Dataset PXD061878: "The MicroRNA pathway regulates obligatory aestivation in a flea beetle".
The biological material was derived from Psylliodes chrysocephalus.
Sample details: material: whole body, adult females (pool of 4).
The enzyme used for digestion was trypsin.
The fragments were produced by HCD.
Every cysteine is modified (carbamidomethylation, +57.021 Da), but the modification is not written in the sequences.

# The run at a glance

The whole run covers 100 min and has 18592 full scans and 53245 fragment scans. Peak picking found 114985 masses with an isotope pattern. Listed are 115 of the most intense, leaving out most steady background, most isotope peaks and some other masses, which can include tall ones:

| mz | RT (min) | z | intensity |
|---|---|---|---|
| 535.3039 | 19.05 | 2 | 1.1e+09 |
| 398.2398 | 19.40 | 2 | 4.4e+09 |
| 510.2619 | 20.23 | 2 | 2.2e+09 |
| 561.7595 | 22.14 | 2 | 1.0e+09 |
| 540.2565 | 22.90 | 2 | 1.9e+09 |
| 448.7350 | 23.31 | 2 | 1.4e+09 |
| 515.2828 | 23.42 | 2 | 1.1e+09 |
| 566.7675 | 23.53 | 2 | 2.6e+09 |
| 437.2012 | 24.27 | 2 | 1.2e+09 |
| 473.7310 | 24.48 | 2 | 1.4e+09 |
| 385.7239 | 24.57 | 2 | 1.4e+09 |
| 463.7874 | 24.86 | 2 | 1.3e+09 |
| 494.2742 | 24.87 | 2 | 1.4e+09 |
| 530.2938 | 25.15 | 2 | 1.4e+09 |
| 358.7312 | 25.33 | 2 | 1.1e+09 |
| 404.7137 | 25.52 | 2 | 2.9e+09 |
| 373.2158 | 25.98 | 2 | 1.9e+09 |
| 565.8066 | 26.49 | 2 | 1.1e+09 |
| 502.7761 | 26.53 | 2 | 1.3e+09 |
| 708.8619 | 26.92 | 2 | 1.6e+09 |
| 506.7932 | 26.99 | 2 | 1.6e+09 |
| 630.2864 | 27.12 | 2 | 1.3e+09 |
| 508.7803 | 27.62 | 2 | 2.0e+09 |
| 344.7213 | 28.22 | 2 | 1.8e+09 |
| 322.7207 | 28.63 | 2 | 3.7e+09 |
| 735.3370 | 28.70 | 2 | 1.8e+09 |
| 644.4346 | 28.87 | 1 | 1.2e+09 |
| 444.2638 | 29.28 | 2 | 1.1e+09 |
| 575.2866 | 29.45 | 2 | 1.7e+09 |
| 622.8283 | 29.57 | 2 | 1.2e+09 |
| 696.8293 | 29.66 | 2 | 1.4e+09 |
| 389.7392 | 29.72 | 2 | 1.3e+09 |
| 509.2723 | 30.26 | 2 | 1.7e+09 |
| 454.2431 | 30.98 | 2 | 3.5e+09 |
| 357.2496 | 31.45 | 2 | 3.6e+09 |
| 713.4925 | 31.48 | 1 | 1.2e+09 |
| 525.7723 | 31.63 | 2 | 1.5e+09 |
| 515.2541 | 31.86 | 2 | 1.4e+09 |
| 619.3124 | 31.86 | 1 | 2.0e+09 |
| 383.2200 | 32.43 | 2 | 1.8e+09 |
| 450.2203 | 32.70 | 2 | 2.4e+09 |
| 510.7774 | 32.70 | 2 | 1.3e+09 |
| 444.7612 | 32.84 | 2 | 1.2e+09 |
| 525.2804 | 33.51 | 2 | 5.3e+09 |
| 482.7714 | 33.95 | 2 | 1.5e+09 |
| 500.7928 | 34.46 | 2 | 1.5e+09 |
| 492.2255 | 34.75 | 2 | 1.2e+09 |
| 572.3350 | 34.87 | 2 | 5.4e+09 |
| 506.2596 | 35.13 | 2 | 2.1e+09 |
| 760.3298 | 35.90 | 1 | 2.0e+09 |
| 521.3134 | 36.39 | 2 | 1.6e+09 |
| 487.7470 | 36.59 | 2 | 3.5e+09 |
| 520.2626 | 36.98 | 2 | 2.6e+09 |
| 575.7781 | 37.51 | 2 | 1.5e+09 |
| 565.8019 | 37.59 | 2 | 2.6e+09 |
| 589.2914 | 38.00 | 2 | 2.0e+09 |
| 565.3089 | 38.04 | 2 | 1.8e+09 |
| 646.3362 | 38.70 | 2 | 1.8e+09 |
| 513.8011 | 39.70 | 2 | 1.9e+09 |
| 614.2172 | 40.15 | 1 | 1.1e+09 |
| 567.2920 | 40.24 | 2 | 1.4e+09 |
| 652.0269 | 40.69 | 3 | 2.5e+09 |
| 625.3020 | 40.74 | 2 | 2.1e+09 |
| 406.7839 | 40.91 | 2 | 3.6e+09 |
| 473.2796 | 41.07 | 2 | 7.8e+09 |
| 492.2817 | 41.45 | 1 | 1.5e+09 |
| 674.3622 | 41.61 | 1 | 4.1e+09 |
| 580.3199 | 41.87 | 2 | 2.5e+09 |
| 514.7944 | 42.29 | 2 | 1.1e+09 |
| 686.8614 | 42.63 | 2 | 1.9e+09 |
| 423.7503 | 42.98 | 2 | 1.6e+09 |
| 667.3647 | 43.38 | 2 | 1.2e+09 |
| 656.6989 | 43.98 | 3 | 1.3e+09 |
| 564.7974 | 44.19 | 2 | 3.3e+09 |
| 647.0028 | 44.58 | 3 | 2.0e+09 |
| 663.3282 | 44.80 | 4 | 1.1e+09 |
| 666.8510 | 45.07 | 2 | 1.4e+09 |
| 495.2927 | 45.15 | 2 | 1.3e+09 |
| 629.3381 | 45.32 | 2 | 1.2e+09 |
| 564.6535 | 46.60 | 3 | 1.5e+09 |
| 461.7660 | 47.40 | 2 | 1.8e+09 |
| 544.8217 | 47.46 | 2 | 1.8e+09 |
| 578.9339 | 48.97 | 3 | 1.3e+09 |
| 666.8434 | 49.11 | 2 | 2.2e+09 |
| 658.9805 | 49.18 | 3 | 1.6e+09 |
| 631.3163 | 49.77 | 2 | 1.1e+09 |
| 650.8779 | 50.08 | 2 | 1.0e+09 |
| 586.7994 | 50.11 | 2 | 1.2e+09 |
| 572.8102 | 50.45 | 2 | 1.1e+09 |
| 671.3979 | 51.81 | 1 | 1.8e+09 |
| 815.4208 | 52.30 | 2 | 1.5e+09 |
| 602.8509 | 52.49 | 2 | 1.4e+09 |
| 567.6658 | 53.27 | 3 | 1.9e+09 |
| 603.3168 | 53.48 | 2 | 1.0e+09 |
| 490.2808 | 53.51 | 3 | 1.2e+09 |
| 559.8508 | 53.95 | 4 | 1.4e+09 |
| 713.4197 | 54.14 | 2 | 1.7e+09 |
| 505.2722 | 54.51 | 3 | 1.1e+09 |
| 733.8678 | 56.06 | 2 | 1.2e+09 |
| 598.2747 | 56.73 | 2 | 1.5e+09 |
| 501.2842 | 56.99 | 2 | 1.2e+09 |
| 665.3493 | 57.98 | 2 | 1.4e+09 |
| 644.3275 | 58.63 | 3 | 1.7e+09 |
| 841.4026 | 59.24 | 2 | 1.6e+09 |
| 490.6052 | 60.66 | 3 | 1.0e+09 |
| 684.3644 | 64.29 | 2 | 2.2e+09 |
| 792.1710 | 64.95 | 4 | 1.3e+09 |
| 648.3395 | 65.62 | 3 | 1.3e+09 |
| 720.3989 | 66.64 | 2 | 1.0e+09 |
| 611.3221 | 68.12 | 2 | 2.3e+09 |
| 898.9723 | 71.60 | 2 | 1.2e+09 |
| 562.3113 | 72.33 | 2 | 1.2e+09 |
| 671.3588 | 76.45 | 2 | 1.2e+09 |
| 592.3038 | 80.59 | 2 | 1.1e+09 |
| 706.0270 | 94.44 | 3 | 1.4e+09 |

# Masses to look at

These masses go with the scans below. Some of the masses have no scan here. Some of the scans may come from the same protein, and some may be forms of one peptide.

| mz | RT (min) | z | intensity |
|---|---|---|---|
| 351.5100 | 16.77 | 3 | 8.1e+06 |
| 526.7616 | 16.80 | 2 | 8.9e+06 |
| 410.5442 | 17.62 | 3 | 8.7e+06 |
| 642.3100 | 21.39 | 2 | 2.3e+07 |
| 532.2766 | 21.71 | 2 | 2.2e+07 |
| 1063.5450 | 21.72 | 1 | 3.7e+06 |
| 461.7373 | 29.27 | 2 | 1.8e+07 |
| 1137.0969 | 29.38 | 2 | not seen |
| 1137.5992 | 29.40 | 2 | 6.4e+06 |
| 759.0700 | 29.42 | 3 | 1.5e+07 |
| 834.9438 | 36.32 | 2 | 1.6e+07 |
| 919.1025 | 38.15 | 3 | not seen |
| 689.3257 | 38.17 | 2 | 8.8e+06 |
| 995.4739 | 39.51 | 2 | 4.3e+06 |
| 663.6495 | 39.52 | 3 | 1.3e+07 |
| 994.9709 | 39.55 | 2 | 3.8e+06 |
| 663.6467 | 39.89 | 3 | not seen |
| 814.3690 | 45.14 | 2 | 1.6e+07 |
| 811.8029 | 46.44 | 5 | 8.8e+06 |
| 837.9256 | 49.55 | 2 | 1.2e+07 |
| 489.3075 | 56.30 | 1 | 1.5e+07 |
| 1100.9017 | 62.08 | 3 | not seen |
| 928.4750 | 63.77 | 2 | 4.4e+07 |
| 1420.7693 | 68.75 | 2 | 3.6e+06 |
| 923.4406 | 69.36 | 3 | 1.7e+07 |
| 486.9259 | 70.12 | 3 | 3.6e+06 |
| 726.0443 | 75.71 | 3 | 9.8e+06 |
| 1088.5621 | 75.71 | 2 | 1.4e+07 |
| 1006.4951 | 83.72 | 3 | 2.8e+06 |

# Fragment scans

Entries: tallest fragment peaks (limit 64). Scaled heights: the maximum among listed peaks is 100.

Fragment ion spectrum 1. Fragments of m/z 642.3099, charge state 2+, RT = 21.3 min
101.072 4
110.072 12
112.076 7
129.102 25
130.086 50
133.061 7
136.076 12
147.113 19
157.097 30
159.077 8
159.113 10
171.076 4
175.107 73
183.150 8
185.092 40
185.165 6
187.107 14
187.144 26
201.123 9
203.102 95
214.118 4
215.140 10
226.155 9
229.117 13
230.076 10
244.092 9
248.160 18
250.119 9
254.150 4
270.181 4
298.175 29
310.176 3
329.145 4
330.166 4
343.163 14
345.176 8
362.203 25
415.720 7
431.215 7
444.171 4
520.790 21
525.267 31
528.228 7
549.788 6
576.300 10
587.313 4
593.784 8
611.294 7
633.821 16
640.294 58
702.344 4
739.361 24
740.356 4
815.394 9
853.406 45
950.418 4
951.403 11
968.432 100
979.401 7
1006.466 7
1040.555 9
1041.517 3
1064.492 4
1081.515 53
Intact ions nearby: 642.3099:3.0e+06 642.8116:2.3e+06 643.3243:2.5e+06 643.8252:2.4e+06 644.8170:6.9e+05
Call: TTIDNVDYNTK [confident, 99%]
From: non-specific serine/threonine protein kinase (PSYICH_LOCUS4557, A0A9P0CR31)
Peak identities:
y1-H2O: 129.10
y1-NH3: 130.09
imm(Y): 136.08
y1: 147.11
a2: 175.11
b2-H2O: 185.09
internal TI-CO: 187.14
internal ID-CO: 201.12
b2: 203.10
internal NV: 214.12
internal TI: 215.14
internal ID: 229.12
internal DN: 230.08
y2: 248.16
b3-H2O: 298.18
internal DNV: 329.15
internal TID: 330.17
internal IDN: 343.16
y3-NH3: 345.18
y3: 362.20
b4: 431.22
internal DNVD: 444.17
y4: 525.27
b5-NH3: 528.23
y5: 640.29
y6: 739.36
y7: 853.41
y8-H2O: 950.42
y8-NH3: 951.40
y8: 968.43
y9-NH3: 1064.49
y9: 1081.52

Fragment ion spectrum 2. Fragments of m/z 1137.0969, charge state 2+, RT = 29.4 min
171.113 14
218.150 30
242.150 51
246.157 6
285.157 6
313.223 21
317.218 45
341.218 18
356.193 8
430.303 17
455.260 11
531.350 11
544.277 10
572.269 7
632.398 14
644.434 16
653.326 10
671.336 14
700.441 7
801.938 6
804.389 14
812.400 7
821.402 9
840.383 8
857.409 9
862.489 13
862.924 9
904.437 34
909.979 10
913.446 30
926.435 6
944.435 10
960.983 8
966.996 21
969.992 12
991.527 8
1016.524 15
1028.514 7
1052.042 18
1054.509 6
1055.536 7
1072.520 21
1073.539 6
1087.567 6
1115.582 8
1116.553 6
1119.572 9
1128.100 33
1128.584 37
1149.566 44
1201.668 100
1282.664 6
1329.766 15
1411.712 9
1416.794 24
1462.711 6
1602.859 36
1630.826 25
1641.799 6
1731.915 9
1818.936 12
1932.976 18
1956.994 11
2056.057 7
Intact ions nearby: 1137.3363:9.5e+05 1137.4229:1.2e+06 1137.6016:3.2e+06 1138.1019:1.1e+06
Call: VAAVNSEGESKPLETETTIVAK [confident, 99%]
From: non-specific serine/threonine protein kinase (PSYICH_LOCUS4557, A0A9P0CR31)
Peak identities:
b2: 171.11
y2: 218.15
b3: 242.15
internal AVN: 285.16
a4: 313.22
y3: 317.22
b4: 341.22
internal AAVN: 356.19
y4: 430.30
b5: 455.26
y5: 531.35
y6: 632.40
b7-H2O: 653.33
b7: 671.34
y15++: 801.94
b16-H2O++: 812.40
b16++: 821.40
b9-NH3: 840.38
b9: 857.41
y8: 862.49
b17-H2O++: 862.92
y17++: 909.98
b18-H2O++: 913.45
b10: 944.44
y18++: 967.00
b19-H2O++: 969.99
y9: 991.53
y19++: 1016.52
y20++: 1052.04
b11-H2O: 1054.51
b21-NH3++: 1055.54
b11: 1072.52
y21++: 1087.57
precursor-H2O++: 1128.10
precursor-NH3++: 1128.58
y11: 1201.67
b13: 1282.66
y12: 1329.77
b14: 1411.71
y13: 1416.79
y15: 1602.86
b16: 1641.80
y16: 1731.92
y17: 1818.94
y18: 1932.98
b19: 1956.99
b20: 2056.06

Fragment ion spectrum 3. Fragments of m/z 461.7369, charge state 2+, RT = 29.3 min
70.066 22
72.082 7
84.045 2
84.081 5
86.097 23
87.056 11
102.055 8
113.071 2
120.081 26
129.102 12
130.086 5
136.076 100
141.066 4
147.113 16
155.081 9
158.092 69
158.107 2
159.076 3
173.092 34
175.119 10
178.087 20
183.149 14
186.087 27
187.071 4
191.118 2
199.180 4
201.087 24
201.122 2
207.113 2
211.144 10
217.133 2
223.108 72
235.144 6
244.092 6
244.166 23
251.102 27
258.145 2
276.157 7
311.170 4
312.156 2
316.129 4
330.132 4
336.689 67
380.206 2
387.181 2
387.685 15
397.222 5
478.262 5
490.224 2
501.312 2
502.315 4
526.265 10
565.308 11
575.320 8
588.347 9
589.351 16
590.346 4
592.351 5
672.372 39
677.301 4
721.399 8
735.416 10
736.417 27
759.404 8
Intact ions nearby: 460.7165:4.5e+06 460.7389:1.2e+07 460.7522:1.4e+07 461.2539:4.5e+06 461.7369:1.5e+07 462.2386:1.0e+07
Call: YSPIWEK [fairly confident, 95%]
From: non-specific serine/threonine protein kinase (PSYICH_LOCUS4557, A0A9P0CR31)
Peak identities:
imm(P): 70.07
imm(E-H2O): 84.05
imm(K-NH3): 84.08
imm(L/I): 86.10
imm(E): 102.06
y1-H2O: 129.10
y1-NH3: 130.09
imm(Y): 136.08
y1: 147.11
internal PI-CO: 183.15
internal PI: 211.14
a2: 223.11
b2: 251.10
y2-H2O: 258.15
y2: 276.16
internal WE: 316.13
y5++: 336.69
y6++: 380.21
internal PIW: 397.22
internal PIWE: 526.27
y4: 575.32
y5: 672.37
y6: 759.40

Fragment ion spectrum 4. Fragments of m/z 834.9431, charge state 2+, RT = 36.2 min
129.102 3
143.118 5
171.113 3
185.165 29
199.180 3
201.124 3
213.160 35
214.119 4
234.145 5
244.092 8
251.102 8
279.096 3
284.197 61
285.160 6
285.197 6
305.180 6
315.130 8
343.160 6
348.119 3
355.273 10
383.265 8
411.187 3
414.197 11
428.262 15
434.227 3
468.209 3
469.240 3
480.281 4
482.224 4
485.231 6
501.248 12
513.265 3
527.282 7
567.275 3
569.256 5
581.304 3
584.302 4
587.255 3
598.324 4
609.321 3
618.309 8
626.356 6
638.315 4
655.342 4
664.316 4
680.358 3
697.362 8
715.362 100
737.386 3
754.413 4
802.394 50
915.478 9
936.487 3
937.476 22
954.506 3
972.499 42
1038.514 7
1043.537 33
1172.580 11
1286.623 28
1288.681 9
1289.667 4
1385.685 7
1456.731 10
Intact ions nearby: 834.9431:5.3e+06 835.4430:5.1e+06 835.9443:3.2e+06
Call: VIAVNEAGLSPPSEASK [confident, 99%]
From: non-specific serine/threonine protein kinase (PSYICH_LOCUS4557, A0A9P0CR31)
Peak identities:
y1-H2O: 129.10
internal AV-CO: 143.12
internal AV: 171.11
a2: 185.17
internal LS: 201.12
b2: 213.16
internal VN: 214.12
y2: 234.15
internal NE: 244.09
b3: 284.20
y3: 305.18
internal NEA: 315.13
internal VNE: 343.16
a4: 355.27
b4: 383.27
internal PPSE: 411.19
internal AVNE: 414.20
y4: 434.23
b5-NH3: 480.28
internal PPSEA: 482.22
y11-H2O++: 513.27
internal PPSEAS: 569.26
b6-NH3: 609.32
y6: 618.31
b6: 626.36
b7-NH3: 680.36
y7: 715.36
b8-NH3: 737.39
b8: 754.41
y8: 802.39
y9: 915.48
y10: 972.50
y11: 1043.54
y12: 1172.58
y13: 1286.62
y14: 1385.69
y15: 1456.73

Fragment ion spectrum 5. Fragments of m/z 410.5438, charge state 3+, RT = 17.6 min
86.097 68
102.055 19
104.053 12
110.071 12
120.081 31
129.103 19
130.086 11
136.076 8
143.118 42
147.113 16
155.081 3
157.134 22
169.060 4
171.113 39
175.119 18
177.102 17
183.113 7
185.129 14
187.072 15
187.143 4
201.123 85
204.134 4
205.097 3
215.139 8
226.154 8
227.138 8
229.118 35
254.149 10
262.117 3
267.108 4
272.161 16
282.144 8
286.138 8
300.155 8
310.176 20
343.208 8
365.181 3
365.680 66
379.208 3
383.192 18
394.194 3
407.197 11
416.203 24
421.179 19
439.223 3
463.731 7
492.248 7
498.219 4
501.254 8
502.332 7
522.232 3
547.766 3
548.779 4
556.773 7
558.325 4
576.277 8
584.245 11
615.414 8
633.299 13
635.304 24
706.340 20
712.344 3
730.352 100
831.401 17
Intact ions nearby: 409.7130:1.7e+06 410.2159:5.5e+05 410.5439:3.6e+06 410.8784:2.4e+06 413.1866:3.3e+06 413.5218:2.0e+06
Call: VEGLTPGHEYK [confident, 99%]
From: non-specific serine/threonine protein kinase (PSYICH_LOCUS4557, A0A9P0CR31)
Peak identities:
imm(L/I): 86.10
imm(E): 102.06
imm(H): 110.07
y1-H2O: 129.10
y1-NH3: 130.09
imm(Y): 136.08
internal GL-CO: 143.12
y1: 147.11
internal PG: 155.08
internal EG-H2O: 169.06
internal GL: 171.11
internal EG: 187.07
internal LT-CO: 187.14
a2: 201.12
internal LT: 215.14
b2: 229.12
internal GLT-H2O: 254.15
internal HE: 267.11
internal GLT: 272.16
internal EGL-H2O: 282.14
b3: 286.14
internal EGL: 300.16
y2: 310.18
y6++: 365.68
y7-H2O++: 407.20
y7++: 416.20
y3: 439.22
y9-H2O++: 492.25
y9++: 501.25
y10-H2O++: 556.77
y4: 576.28
internal PGHEY: 584.25
y5: 633.30
y6-H2O: 712.34
y6: 730.35
y7: 831.40

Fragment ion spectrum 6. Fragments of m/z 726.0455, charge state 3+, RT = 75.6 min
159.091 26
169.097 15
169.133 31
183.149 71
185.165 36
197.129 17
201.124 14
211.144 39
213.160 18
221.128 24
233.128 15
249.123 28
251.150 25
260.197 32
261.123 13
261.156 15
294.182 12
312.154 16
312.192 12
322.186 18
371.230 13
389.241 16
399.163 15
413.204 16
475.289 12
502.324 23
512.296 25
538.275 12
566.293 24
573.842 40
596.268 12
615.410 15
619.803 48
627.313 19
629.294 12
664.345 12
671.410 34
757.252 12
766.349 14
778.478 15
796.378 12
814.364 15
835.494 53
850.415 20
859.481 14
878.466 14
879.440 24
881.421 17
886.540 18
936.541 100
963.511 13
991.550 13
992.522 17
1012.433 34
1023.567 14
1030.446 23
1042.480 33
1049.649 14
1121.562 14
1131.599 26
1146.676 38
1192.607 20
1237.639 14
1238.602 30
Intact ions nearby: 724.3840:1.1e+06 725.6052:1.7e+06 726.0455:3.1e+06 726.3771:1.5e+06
Call: WTEPISDGGSPITGYIIELK [fairly confident, 90%]
From: non-specific serine/threonine protein kinase (PSYICH_LOCUS4557, A0A9P0CR31)
Peak identities:
imm(W): 159.09
y2: 260.20
internal PIT-H2O: 294.18
internal PIT: 312.19
y3-H2O: 371.23
y3: 389.24
b3-H2O: 399.16
internal PISD: 413.20
y4: 502.32
y10++: 573.84
y5: 615.41
b5: 627.31
y6: 778.48
y7: 835.49
y8: 936.54
b10-H2O: 1012.43
b10: 1030.45
y10: 1146.68

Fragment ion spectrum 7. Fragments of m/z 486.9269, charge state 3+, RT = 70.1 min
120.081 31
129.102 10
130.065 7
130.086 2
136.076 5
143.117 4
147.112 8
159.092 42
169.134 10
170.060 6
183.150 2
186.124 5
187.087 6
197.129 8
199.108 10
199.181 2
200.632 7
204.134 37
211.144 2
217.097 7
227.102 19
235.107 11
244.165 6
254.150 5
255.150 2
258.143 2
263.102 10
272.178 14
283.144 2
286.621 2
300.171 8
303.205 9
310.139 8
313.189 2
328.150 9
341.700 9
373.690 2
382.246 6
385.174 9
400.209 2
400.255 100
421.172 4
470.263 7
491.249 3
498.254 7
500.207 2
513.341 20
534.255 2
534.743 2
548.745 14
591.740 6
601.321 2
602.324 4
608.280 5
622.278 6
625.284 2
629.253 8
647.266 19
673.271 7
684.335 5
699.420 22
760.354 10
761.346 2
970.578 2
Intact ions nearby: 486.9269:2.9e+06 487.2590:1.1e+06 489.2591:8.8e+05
Call: FDPETGIWLPVGK [confident, 99%]
From: non-specific serine/threonine protein kinase (PSYICH_LOCUS4557, A0A9P0CR31)
Peak identities:
imm(F): 120.08
y1-H2O: 129.10
y1-NH3: 130.09
y1: 147.11
imm(W): 159.09
internal PV-CO: 169.13
internal LP-CO: 183.15
y2-H2O: 186.12
internal PV: 197.13
internal PE-CO: 199.11
y4++: 200.63
y2: 204.13
internal LP: 211.14
internal PE: 227.10
a2: 235.11
internal PVG: 254.15
b2: 263.10
internal IW-CO: 272.18
internal IW: 300.17
y3: 303.21
internal PET-H2O: 310.14
internal PET: 328.15
y6-NH3++: 341.70
y4-H2O: 382.25
internal PETG: 385.17
y4: 400.26
internal PETGI: 498.25
y5: 513.34
b6-H2O: 629.25
b6: 647.27
internal PETGIW: 684.34
y6: 699.42
b7: 760.35
y9: 970.58

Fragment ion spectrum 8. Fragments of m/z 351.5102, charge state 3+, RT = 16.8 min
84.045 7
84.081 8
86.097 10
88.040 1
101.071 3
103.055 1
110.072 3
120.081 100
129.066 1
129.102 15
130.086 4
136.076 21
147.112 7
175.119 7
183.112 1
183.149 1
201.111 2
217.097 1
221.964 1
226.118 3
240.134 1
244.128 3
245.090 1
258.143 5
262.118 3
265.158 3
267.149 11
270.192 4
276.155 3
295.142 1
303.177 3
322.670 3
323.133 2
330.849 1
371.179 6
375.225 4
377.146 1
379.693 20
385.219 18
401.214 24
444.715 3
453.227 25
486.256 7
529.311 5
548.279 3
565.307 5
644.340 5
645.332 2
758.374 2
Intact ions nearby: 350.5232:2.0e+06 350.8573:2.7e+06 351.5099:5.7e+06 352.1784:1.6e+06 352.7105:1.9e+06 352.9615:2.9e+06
Call: FFNDKPER [confident, 99%]
From: non-specific serine/threonine protein kinase (PSYICH_LOCUS4557, A0A9P0CR31)
Peak identities:
imm(E-H2O): 84.05
imm(K-NH3): 84.08
imm(D): 88.04
imm(F): 120.08
y1: 175.12
y3++: 201.11
internal DK: 244.13
internal FN: 262.12
y4++: 265.16
a2: 267.15
b2: 295.14
y5++: 322.67
y6-NH3++: 371.18
internal FND: 377.15
y6++: 379.69
y3: 401.21
y7-NH3++: 444.72
y7++: 453.23
y4: 529.31
y5: 644.34
y6: 758.37

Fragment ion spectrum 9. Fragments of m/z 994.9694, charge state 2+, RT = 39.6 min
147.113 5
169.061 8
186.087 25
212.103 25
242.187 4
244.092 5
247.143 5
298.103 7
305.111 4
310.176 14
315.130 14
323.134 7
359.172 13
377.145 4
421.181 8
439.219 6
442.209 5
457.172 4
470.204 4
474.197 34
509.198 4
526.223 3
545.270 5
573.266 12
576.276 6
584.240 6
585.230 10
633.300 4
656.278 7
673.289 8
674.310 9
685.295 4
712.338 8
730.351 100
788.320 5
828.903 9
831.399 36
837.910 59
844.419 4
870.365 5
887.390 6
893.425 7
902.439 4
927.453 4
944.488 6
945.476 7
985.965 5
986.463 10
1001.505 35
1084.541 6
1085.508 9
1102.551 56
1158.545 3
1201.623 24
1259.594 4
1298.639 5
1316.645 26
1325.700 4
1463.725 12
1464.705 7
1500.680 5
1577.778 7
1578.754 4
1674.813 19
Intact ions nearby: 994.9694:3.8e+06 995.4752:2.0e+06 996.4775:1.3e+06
Call: ANEPNFDVTGLTPGHEYK [confident, 99%]
From: non-specific serine/threonine protein kinase (PSYICH_LOCUS4557, A0A9P0CR31)
Peak identities:
y1: 147.11
b2-NH3: 169.06
b2: 186.09
internal PN: 212.10
internal NE: 244.09
b3-NH3: 298.10
y2: 310.18
b3: 315.13
internal PNF: 359.17
internal NFD: 377.15
internal PGHE: 421.18
y3: 439.22
internal PNFD: 474.20
b5-NH3: 509.20
b5: 526.22
internal PNFDV: 573.27
y4: 576.28
y5: 633.30
b6: 673.29
internal PNFDVT: 674.31
y6-H2O: 712.34
y6: 730.35
b7: 788.32
y15-H2O++: 828.90
y7: 831.40
y15++: 837.91
b8-NH3: 870.37
b8: 887.39
y16-H2O++: 893.43
y16++: 902.44
y8-NH3: 927.45
y8: 944.49
precursor-H2O++: 985.97
precursor-NH3++: 986.46
y9: 1001.51
y10-H2O: 1084.54
y10: 1102.55
b11: 1158.55
y11: 1201.62
b12: 1259.59
y12-H2O: 1298.64
y12: 1316.65
y13: 1463.73
y15: 1674.81

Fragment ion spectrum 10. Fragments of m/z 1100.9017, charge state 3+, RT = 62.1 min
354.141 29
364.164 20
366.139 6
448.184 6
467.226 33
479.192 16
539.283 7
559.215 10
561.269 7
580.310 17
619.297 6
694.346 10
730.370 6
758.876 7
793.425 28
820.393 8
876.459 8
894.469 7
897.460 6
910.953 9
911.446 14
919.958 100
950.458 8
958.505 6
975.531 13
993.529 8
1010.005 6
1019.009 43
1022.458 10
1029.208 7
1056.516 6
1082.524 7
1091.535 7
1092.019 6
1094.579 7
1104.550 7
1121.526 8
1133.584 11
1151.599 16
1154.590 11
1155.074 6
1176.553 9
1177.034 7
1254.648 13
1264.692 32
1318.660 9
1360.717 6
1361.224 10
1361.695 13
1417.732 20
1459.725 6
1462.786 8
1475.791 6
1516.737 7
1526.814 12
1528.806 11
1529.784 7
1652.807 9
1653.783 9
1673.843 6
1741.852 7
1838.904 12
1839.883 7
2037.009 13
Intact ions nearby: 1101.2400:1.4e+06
Call: DTHIINVTVTGIPTPPQGPLQVSDVNKN[Deamidated]GCK [confident, 98%]
From: non-specific serine/threonine protein kinase (PSYICH_LOCUS4557, A0A9P0CR31)
Peak identities:
b3: 354.14
y3: 364.16
b4: 467.23
y4: 479.19
b10-NH3++: 539.28
y10++: 561.27
b5: 580.31
b6: 694.35
y13++: 730.37
y14++: 758.88
b7: 793.43
y7: 820.39
b8-H2O: 876.46
b8: 894.47
y17-H2O++: 910.95
y17-NH3++: 911.45
y17++: 919.96
b9-H2O: 975.53
b9: 993.53
y19-H2O++: 1010.01
y19++: 1019.01
y9: 1022.46
b10: 1094.58
y10: 1121.53
b11-H2O: 1133.58
b11: 1151.60
y22++: 1154.59
y24++: 1254.65
b12: 1264.69
y27++: 1417.73
y13: 1459.73
b14: 1462.79
y14: 1516.74
y16: 1741.85
y17: 1838.90
y19: 2037.01

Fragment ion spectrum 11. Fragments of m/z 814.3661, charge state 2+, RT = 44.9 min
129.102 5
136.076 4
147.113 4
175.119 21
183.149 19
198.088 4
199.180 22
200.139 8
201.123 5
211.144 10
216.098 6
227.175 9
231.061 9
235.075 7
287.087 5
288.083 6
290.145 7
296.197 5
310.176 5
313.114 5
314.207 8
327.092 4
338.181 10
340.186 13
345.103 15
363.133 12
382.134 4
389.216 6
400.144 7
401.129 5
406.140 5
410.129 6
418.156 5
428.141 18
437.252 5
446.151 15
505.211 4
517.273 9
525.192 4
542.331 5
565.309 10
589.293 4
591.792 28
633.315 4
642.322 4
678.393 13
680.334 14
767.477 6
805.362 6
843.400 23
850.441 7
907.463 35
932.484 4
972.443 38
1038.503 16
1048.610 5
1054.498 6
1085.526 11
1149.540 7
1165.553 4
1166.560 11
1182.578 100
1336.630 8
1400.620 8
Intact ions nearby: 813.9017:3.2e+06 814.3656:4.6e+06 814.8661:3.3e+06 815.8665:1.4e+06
Call: DDGGTPIEYYQVDR [confident, 99%]
From: non-specific serine/threonine protein kinase (PSYICH_LOCUS4557, A0A9P0CR31)
Peak identities:
imm(Y): 136.08
y1: 175.12
internal PI-CO: 183.15
internal GGT-H2O: 198.09
internal PI: 211.14
internal GGT: 216.10
b2: 231.06
b3: 288.08
y2: 290.15
b4-H2O: 327.09
internal PIE: 340.19
b4: 345.10
y3: 389.22
a5: 418.16
b5-H2O: 428.14
b5: 446.15
y4: 517.27
b6-H2O: 525.19
y9++: 591.79
y10-H2O++: 633.32
y10++: 642.32
y5: 680.33
precursor-H2O++: 805.36
y6: 843.40
y7: 972.44
y8: 1085.53
y9-NH3: 1165.55
y9: 1182.58

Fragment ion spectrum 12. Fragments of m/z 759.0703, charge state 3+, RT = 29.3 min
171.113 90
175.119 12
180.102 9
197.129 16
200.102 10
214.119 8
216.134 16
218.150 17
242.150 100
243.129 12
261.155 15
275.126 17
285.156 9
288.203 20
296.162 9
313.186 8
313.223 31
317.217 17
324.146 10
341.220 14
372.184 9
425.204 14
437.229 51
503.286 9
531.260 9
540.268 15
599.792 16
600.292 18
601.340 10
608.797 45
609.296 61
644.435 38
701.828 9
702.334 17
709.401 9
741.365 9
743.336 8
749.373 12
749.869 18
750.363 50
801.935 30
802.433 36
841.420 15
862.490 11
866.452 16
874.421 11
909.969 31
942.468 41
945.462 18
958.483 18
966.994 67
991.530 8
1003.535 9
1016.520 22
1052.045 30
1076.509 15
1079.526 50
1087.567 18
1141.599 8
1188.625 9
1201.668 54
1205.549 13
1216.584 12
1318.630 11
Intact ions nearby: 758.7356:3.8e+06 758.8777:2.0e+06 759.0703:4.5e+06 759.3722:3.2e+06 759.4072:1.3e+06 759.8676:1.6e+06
Call: VAAVNSEGESKPLETETTIVAK selected as M+2 [confident, 99%]
From: non-specific serine/threonine protein kinase (PSYICH_LOCUS4557, A0A9P0CR31)
Peak identities:
b2: 171.11
y2: 218.15
b3: 242.15
internal AVN: 285.16
internal SKP: 313.19
a4: 313.22
y3: 317.22
b4: 341.22
y11++: 601.34
y15++: 801.94
y15++ 13C: 802.43
y8: 862.49
y16++: 866.45
y17++: 909.97
y18-NH3++: 958.48
y18++: 966.99
y9: 991.53
y19++: 1016.52
y20++: 1052.05
y21++: 1087.57
y11: 1201.67

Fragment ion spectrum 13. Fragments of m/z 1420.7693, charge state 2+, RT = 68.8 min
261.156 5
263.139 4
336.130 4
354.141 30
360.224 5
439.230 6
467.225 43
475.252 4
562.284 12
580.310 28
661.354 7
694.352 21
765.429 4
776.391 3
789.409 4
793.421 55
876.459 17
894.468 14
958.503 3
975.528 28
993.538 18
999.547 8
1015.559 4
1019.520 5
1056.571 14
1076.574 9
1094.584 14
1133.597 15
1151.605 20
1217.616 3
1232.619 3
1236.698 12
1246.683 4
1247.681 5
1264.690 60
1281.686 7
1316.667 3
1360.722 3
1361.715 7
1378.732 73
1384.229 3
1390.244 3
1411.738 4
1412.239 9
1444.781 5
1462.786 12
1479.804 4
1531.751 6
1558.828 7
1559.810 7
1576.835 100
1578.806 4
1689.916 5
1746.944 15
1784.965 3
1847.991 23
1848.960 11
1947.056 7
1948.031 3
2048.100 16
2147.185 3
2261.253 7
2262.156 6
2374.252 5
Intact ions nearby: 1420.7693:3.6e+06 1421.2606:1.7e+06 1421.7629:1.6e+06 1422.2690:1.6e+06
Relative to scan 10, the neutral mass is about 460.16 Da lighter. Recurring here: scan 10's b6, b7, b8, b9, b10, b11, b12 and b14. Shifted by that mass: that scan's y7 to 360.22 (y3 here), y10 to 661.35 (y6 here), y13 to 999.55 (y9 here), y14 to 1056.57 (y10 here), y16 to 1281.69 (y12 here).
Call: DTHIINVTVTGIPTPPQGPLQVSDVNK [fairly confident, 90%]
From: non-specific serine/threonine protein kinase (PSYICH_LOCUS4557, A0A9P0CR31)
Peak identities:
y2: 261.16
b3-H2O: 336.13
b3: 354.14
y3: 360.22
a4: 439.23
b4: 467.23
y4: 475.25
y5: 562.28
b5: 580.31
y6: 661.35
b6: 694.35
a7: 765.43
b7-NH3: 776.39
y7: 789.41
b7: 793.42
b8-H2O: 876.46
b8: 894.47
b9-H2O: 975.53
b9: 993.54
y9: 999.55
y20-H2O++: 1015.56
y10: 1056.57
b10-H2O: 1076.57
b10: 1094.58
b11-H2O: 1133.60
b11: 1151.61
a12: 1236.70
b12-H2O: 1246.68
b12-H2O 13C: 1247.68
b12: 1264.69
y12: 1281.69
y13-H2O: 1360.72
y13-NH3: 1361.72
y13: 1378.73
precursor-NH3++: 1412.24
b14-H2O: 1444.78
b14: 1462.79
y15-H2O: 1558.83
y15-NH3: 1559.81
y15: 1576.84
y16: 1689.92
y17: 1746.94
b17: 1784.97
y18: 1847.99
y19: 1947.06
y20: 2048.10
y21: 2147.19

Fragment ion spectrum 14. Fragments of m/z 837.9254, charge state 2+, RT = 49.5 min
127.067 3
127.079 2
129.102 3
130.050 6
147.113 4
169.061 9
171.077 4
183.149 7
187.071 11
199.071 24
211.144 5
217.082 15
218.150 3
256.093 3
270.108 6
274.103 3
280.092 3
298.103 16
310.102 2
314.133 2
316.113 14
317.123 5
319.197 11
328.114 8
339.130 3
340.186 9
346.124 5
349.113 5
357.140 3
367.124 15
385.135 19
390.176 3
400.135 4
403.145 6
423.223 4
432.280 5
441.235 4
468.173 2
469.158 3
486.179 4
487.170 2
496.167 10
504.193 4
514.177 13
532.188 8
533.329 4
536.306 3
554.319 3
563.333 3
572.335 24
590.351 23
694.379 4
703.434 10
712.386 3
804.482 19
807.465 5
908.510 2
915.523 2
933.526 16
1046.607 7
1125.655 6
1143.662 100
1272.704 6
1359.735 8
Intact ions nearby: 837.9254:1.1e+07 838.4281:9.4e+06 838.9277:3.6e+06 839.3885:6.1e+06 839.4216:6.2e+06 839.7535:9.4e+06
Call: EGESEPLETIGTITAK [confident, 99%]
From: non-specific serine/threonine protein kinase (PSYICH_LOCUS4557, A0A9P0CR31)
Peak identities:
y1-H2O: 129.10
y1: 147.11
b2-H2O: 169.06
internal PL-CO: 183.15
b2: 187.07
internal ES-H2O: 199.07
internal PL: 211.14
internal ES: 217.08
y2: 218.15
internal GES-H2O: 256.09
internal GES: 274.10
b3-H2O: 298.10
internal SEP: 314.13
b3: 316.11
y3: 319.20
internal ESE-H2O: 328.11
internal EPL: 340.19
internal ESE: 346.12
b4-H2O: 385.14
b4: 403.15
y4: 432.28
internal PLET: 441.24
a5: 504.19
b5-H2O: 514.18
b5: 532.19
y5: 533.33
internal PLETI: 554.32
y11-H2O++: 563.33
y11++: 572.34
y6: 590.35
y7: 703.43
y8: 804.48
y9-H2O: 915.52
y9: 933.53
y10: 1046.61
y11-H2O: 1125.66
y11: 1143.66
y12: 1272.70
y13: 1359.74

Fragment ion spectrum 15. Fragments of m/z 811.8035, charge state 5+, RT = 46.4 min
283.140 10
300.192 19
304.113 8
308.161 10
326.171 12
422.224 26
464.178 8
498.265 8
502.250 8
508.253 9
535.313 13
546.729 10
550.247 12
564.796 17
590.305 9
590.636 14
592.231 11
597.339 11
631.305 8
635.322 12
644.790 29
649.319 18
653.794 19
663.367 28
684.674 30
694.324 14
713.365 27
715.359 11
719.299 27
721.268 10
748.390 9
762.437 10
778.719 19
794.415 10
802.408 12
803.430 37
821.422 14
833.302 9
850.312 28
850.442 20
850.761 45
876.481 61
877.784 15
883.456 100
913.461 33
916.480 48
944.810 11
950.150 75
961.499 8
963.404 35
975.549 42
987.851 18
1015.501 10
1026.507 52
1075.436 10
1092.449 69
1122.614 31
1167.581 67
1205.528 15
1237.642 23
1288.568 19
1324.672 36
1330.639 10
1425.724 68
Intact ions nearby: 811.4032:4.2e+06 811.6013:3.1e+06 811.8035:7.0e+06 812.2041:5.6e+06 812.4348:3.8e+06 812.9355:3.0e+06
Call: YGQDQEEIEITVVSKPGQPEGPLEVSDIHKDNCTLK selected as M+2 [confident, 99%]
From: non-specific serine/threonine protein kinase (PSYICH_LOCUS4557, A0A9P0CR31)
Peak identities:
internal PGQ: 283.14
internal TVV: 300.19
b4: 464.18
y8++: 508.25
y9++: 564.80
y15+++: 590.31
y15+++ 13C: 590.64
b5: 592.23
y5: 635.32
y18+++: 684.67
y12++: 715.36
b6: 721.27
y21+++: 778.72
y22+++: 821.42
b7-NH3: 833.30
b7: 850.31
y23+++: 850.44
y24+++: 883.46
y16++: 913.46
y25+++: 916.48
y26+++: 950.15
b8: 963.40
y27+++: 987.85
y8: 1015.50
y18++: 1026.51
b9-NH3: 1075.44
b9: 1092.45
y21++: 1167.58
b10: 1205.53
b11-H2O: 1288.57
y24++: 1324.67
y11: 1330.64

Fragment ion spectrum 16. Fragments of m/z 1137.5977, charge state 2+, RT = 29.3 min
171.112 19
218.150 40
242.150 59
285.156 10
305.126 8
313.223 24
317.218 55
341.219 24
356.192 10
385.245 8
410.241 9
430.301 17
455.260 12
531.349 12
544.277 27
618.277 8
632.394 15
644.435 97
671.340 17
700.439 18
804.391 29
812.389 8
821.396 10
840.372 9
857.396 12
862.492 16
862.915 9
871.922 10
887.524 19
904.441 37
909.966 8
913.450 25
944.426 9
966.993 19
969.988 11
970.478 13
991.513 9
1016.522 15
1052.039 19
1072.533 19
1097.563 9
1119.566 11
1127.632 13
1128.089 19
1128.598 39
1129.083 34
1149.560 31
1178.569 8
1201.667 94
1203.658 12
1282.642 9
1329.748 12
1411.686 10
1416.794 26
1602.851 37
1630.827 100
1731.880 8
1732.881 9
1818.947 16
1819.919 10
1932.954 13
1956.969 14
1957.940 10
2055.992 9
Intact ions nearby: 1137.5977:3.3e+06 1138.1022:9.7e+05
Call: VAAVNSEGESKPLETETTIVAK selected as M+1 [confident, 99%]
From: non-specific serine/threonine protein kinase (PSYICH_LOCUS4557, A0A9P0CR31)
Peak identities:
b2: 171.11
y2: 218.15
b3: 242.15
internal AVN: 285.16
a4: 313.22
y3: 317.22
b4: 341.22
internal AAVN: 356.19
internal TIVA: 385.25
y4: 430.30
b5: 455.26
y5: 531.35
y6: 632.39
b7: 671.34
b16-H2O++: 812.39
b16++: 821.40
b9-NH3: 840.37
b9: 857.40
y8: 862.49
b17-H2O++: 862.92
b17++: 871.92
y17++: 909.97
b18-H2O++: 913.45
b10: 944.43
y18++: 966.99
b19-H2O++: 969.99
b19-NH3++: 970.48
y9: 991.51
y19++: 1016.52
y20++: 1052.04
b11: 1072.53
precursor-H2O++: 1128.09
precursor-NH3++: 1128.60
y11: 1201.67
b13: 1282.64
y12: 1329.75
b14: 1411.69
y13: 1416.79
y15: 1602.85
y16: 1731.88
y16 13C: 1732.88
y17: 1818.95
y18: 1932.95
b19: 1956.97

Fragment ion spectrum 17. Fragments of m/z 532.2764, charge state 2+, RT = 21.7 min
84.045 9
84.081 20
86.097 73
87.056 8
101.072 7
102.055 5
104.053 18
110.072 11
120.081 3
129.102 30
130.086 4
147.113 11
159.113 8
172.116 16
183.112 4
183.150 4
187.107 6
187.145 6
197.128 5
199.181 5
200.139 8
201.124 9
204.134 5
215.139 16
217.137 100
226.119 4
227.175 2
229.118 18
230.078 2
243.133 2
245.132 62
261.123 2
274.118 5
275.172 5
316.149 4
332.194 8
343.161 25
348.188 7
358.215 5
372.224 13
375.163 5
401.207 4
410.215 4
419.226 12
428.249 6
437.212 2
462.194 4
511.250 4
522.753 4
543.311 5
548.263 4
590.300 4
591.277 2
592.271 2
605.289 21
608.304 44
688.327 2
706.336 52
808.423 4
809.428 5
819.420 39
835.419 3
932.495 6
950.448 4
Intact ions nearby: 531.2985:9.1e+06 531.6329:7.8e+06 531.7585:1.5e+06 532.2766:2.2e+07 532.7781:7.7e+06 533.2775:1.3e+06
Call: IDNIPYNSK [confident, 99%]
From: non-specific serine/threonine protein kinase (PSYICH_LOCUS4557, A0A9P0CR31)
Peak identities:
imm(K-NH3): 84.08
imm(L/I): 86.10
imm(N): 87.06
y1-H2O: 129.10
y1-NH3: 130.09
y1: 147.11
a2: 201.12
b2: 229.12
b3: 343.16
y3: 348.19
internal PYN: 375.16
y4: 511.25
y5-NH3: 591.28
y5: 608.30

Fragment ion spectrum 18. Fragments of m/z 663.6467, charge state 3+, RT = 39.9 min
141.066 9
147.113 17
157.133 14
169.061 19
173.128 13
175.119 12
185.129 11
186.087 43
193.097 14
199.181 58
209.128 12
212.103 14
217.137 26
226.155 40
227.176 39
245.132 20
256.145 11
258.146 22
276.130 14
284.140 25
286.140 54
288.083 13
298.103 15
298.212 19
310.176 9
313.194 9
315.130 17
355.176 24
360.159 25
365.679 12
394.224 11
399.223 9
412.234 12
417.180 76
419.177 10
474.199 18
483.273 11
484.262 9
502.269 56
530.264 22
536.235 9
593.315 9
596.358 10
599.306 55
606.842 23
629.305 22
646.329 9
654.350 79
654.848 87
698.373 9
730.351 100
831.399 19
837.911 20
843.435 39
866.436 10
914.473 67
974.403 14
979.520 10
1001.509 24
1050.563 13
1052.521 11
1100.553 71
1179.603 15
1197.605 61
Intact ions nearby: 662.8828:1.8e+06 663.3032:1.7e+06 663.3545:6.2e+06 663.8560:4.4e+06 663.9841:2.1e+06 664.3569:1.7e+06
Same neutral mass as scan 9, in a different charge state and at about the same time. The peaks in common include scan 9's b2, b3, y1, y2, y6, y7, y9 and y15++.
Call: ANEPNFDVTGLTPGHEYK [fairly confident, 90%]
From: non-specific serine/threonine protein kinase (PSYICH_LOCUS4557, A0A9P0CR31)
Peak identities:
y1: 147.11
b2-NH3: 169.06
b2: 186.09
b3-NH3: 298.10
y2: 310.18
b3: 315.13
y6++: 365.68
y6: 730.35
y7: 831.40
y15++: 837.91
y9: 1001.51
Another precursor seems to contribute: KPWALTFSYGR (2+), giving y1 175.12, b2 226.16, b3 412.23, b4 483.27, b5 596.36, y5 629.31, y7 843.44, y8 914.47, y9 1100.55, y10 1197.61

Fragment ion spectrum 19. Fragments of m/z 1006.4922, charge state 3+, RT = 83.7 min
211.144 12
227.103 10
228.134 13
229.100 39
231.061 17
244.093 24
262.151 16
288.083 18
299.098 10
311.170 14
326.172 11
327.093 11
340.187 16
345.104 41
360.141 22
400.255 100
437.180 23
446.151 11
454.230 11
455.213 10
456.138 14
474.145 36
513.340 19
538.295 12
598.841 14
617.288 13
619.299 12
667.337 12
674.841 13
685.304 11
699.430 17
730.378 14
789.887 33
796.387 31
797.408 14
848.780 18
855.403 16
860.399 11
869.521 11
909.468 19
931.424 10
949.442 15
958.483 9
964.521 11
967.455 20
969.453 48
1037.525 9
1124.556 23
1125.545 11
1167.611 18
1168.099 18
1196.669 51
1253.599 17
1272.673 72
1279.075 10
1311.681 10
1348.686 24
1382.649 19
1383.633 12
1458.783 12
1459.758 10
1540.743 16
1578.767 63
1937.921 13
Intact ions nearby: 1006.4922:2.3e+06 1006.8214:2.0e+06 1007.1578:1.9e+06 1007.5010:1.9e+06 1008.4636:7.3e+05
Compared with scan 7, the neutral mass is about 1558.70 Da heavier. Recurring here: scan 7's y4, y5 and y6.
Call: DDGGEPIENYIVEKFDPETGIWLPVGK [fairly confident, 90%]
From: non-specific serine/threonine protein kinase (PSYICH_LOCUS4557, A0A9P0CR31)
Peak identities:
b2: 231.06
internal GGE: 244.09
b3: 288.08
b4-H2O: 327.09
internal EPI: 340.19
b4: 345.10
y4: 400.26
a5: 446.15
internal PIEN: 454.23
b5-H2O: 456.14
b5: 474.15
y5: 513.34
y11++: 598.84
y6: 699.43
internal PIENYI: 730.38
y8: 869.52
y17++: 964.52
y20++: 1167.61
y11: 1196.67
y22++: 1272.67
y12: 1311.68
y13: 1458.78

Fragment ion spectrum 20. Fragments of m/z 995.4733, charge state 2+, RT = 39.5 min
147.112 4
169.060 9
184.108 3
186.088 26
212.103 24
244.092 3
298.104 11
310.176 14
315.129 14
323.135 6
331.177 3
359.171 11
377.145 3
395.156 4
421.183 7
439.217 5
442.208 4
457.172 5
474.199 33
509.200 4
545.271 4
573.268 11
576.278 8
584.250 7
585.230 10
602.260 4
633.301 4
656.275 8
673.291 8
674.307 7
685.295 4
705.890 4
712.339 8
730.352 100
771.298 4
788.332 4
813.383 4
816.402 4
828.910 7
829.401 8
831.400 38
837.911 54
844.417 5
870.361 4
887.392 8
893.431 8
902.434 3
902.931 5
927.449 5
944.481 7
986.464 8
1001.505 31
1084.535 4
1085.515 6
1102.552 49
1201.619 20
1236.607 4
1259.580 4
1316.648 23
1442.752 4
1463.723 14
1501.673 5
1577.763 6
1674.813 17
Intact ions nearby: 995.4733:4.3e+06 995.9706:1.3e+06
Call: ANEPNFDVTGLTPGHEYK selected as M+1 [confident, 99%]
From: non-specific serine/threonine protein kinase (PSYICH_LOCUS4557, A0A9P0CR31)
Peak identities:
y1: 147.11
b2-NH3: 169.06
internal PN-CO: 184.11
b2: 186.09
internal PN: 212.10
internal NE: 244.09
b3-NH3: 298.10
y2: 310.18
b3: 315.13
internal PNF: 359.17
internal NFD: 377.15
b4-NH3: 395.16
internal PGHE: 421.18
y3: 439.22
internal PNFD: 474.20
b5-NH3: 509.20
internal PNFDV: 573.27
y4: 576.28
internal PGHEY: 584.25
y5: 633.30
b6-NH3: 656.28
b6: 673.29
y6-H2O: 712.34
y6: 730.35
b7-NH3: 771.30
b7: 788.33
y7-H2O: 813.38
y15-H2O++: 828.91
y15-NH3++: 829.40
y7: 831.40
y15++: 837.91
b8-NH3: 870.36
b8: 887.39
y16-H2O++: 893.43
y16++: 902.43
y16++ 13C: 902.93
y8-NH3: 927.45
y8: 944.48
precursor-NH3++: 986.46
y9: 1001.51
y10-H2O: 1084.54
y10-NH3: 1085.52
y10: 1102.55
y11: 1201.62
b12: 1259.58
y12: 1316.65
y13: 1463.72
y14: 1577.76
y15: 1674.81

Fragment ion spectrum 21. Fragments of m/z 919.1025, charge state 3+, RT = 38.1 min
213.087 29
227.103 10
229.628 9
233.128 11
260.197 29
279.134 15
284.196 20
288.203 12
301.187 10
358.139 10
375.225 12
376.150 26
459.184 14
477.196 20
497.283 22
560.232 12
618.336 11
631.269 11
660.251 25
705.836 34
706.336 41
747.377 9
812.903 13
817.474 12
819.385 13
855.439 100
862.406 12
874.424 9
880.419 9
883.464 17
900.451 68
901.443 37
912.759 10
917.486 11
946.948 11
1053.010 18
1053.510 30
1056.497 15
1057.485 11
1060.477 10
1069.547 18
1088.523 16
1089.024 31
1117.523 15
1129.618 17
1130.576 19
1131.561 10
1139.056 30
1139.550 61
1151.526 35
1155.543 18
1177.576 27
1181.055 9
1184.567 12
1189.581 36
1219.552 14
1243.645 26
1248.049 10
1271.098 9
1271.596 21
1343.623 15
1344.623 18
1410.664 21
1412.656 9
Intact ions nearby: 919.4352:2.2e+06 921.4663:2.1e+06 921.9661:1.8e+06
Call: DPYTTAGRPGTPEPEDWSANHVDLK selected as M+2 [confident, 99%]
From: non-specific serine/threonine protein kinase (PSYICH_LOCUS4557, A0A9P0CR31)
Peak identities:
b2: 213.09
y2: 260.20
b3-H2O: 358.14
y3: 375.23
b3: 376.15
b4-H2O: 459.18
b4: 477.20
b5-H2O: 560.23
b6-H2O: 631.27
y12++: 705.84
y12++ 13C: 706.34
b8: 862.41
y8: 883.46
precursor-NH3+++: 912.76
y19++: 1053.01
y19++ 13C: 1053.51
y9: 1069.55
y20++: 1088.52
y20++ 13C: 1089.02
b11: 1117.52
y21++: 1139.06
y21++ 13C: 1139.55
y22-NH3++: 1181.06
y10: 1184.57
y22++: 1189.58
y23++: 1271.10
y23++ 13C: 1271.60
b13: 1343.62
b13 13C: 1344.62
y12: 1410.66

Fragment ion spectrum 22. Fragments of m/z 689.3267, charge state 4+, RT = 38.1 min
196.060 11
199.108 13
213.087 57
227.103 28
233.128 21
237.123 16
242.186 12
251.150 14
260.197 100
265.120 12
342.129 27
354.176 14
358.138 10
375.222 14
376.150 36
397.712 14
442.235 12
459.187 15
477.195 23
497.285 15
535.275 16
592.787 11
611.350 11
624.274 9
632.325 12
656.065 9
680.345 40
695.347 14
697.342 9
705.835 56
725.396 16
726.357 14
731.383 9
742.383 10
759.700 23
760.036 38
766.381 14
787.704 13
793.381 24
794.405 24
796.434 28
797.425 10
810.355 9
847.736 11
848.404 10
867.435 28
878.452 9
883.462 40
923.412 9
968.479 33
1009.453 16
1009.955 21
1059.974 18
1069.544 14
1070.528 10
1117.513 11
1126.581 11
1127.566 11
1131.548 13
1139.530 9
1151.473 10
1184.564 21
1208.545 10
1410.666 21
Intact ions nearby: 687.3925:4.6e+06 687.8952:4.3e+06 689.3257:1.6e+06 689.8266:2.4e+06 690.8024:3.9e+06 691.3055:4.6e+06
Call: DPYTTAGRPGTPEPEDWSANHVDLK selected as M+1 [confident, 99%]
From: non-specific serine/threonine protein kinase (PSYICH_LOCUS4557, A0A9P0CR31)
Peak identities:
internal TP: 199.11
b2: 213.09
internal PE: 227.10
internal YT-CO: 237.12
y2-H2O: 242.19
y2: 260.20
internal YT: 265.12
internal PED: 342.13
b3-H2O: 358.14
y3: 375.22
b3: 376.15
y8++: 442.24
b4-H2O: 459.19
b4: 477.20
y9++: 535.28
y10++: 592.79
y5: 611.35
y12++: 705.84
y6: 725.40
y21+++: 759.70
y21+++ 13C: 760.04
y22+++: 793.38
y7: 796.43
y23+++: 847.74
y8: 883.46
y9: 1069.54
y10: 1184.56
y12: 1410.67

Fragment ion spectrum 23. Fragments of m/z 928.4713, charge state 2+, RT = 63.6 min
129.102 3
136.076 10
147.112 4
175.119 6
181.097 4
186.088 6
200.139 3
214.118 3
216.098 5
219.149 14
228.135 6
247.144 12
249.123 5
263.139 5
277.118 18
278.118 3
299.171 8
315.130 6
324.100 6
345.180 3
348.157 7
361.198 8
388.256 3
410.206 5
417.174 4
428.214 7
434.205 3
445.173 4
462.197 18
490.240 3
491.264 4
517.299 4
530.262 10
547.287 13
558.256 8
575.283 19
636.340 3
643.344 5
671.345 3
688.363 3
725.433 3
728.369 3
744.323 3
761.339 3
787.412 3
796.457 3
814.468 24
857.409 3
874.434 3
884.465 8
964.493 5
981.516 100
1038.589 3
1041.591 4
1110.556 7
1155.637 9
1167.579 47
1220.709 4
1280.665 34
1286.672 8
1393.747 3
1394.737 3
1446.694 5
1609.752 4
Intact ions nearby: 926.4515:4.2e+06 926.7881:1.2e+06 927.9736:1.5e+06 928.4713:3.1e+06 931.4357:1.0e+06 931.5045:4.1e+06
Call: FEANIIGEPPPTVEWR selected as M+1 [confident, 99%]
From: non-specific serine/threonine protein kinase (PSYICH_LOCUS4557, A0A9P0CR31)
Peak identities:
y1: 175.12
internal AN: 186.09
internal NI-CO: 200.14
internal NI: 228.14
a2: 249.12
b2: 277.12
internal ANI: 299.17
internal EAN: 315.13
b3: 348.16
y2: 361.20
internal EANI: 428.21
a4: 434.21
b4-NH3: 445.17
b4: 462.20
y3: 490.24
y8++: 491.26
a5: 547.29
b5-NH3: 558.26
b5: 575.28
b6-NH3: 671.35
b6: 688.36
b7-NH3: 728.37
y6: 787.41
b8-NH3: 857.41
b8: 874.43
y7: 884.47
y8-NH3: 964.49
y8: 981.52
y9: 1110.56
y10: 1167.58
y11: 1280.67
y12: 1393.75

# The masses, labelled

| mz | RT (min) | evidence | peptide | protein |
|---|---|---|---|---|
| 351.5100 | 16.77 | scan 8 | FFNDKPER | non-specific serine/threonine protein kinase (A0A9P0CR31) |
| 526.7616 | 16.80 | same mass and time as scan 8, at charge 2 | FFNDKPER | non-specific serine/threonine protein kinase (A0A9P0CR31) |
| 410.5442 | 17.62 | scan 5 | VEGLTPGHEYK | non-specific serine/threonine protein kinase (A0A9P0CR31) |
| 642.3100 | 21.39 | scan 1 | TTIDNVDYNTK | non-specific serine/threonine protein kinase (A0A9P0CR31) |
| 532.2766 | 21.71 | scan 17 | IDNIPYNSK | non-specific serine/threonine protein kinase (A0A9P0CR31) |
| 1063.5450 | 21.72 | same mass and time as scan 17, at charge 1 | IDNIPYNSK | non-specific serine/threonine protein kinase (A0A9P0CR31) |
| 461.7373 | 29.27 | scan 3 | YSPIWEK | non-specific serine/threonine protein kinase (A0A9P0CR31) |
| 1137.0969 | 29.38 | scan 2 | VAAVNSEGESKPLETETTIVAK | non-specific serine/threonine protein kinase (A0A9P0CR31) |
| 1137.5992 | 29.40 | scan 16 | VAAVNSEGESKPLETETTIVAK selected as M+1 | non-specific serine/threonine protein kinase (A0A9P0CR31) |
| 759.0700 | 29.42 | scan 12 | VAAVNSEGESKPLETETTIVAK selected as M+2 | non-specific serine/threonine protein kinase (A0A9P0CR31) |
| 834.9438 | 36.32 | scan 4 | VIAVNEAGLSPPSEASK | non-specific serine/threonine protein kinase (A0A9P0CR31) |
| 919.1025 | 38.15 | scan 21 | DPYTTAGRPGTPEPEDWSANHVDLK selected as M+2 | non-specific serine/threonine protein kinase (A0A9P0CR31) |
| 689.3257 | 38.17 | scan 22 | DPYTTAGRPGTPEPEDWSANHVDLK selected as M+1 | non-specific serine/threonine protein kinase (A0A9P0CR31) |
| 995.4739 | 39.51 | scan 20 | ANEPNFDVTGLTPGHEYK selected as M+1 | non-specific serine/threonine protein kinase (A0A9P0CR31) |
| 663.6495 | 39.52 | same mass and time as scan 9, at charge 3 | ANEPNFDVTGLTPGHEYK | non-specific serine/threonine protein kinase (A0A9P0CR31) |
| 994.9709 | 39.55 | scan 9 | ANEPNFDVTGLTPGHEYK | non-specific serine/threonine protein kinase (A0A9P0CR31) |
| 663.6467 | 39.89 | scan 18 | ANEPNFDVTGLTPGHEYK | non-specific serine/threonine protein kinase (A0A9P0CR31) |
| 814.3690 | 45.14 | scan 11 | DDGGTPIEYYQVDR | non-specific serine/threonine protein kinase (A0A9P0CR31) |
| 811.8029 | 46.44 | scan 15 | YGQDQEEIEITVVSKPGQPEGPLEVSDIHKDNCTLK selected as M+2 | non-specific serine/threonine protein kinase (A0A9P0CR31) |
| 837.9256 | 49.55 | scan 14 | EGESEPLETIGTITAK | non-specific serine/threonine protein kinase (A0A9P0CR31) |
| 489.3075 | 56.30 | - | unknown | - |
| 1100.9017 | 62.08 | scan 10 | DTHIINVTVTGIPTPPQGPLQVSDVNKN[Deamidated]GCK | non-specific serine/threonine protein kinase (A0A9P0CR31) |
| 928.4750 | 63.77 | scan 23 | FEANIIGEPPPTVEWR selected as M+1 | non-specific serine/threonine protein kinase (A0A9P0CR31) |
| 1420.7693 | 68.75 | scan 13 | DTHIINVTVTGIPTPPQGPLQVSDVNK | non-specific serine/threonine protein kinase (A0A9P0CR31) |
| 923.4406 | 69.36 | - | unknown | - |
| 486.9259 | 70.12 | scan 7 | FDPETGIWLPVGK | non-specific serine/threonine protein kinase (A0A9P0CR31) |
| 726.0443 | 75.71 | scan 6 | WTEPISDGGSPITGYIIELK | non-specific serine/threonine protein kinase (A0A9P0CR31) |
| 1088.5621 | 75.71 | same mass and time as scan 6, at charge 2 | WTEPISDGGSPITGYIIELK | non-specific serine/threonine protein kinase (A0A9P0CR31) |
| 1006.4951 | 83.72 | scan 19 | DDGGEPIENYIVEKFDPETGIWLPVGK | non-specific serine/threonine protein kinase (A0A9P0CR31) |

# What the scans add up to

- Scans 1, 2, 3, 4, 5, 6, 7, 8, 9, 10, 11, 12, 13, 14, 15, 16, 17, 18, 19, 20, 21, 22 and 23: 18 peptides of non-specific serine/threonine protein kinase (PSYICH_LOCUS4557, A0A9P0CR31). These scans cover residues 4394-4410, 4424-4459, 4465-4491, 4501-4511, 4520-4580, 4583-4589, 4615-4631, 4662-4677, 4689-4699, 4724-4754, 4762-4775, 4789-4806 and 4809-4830 of its 8904 residues.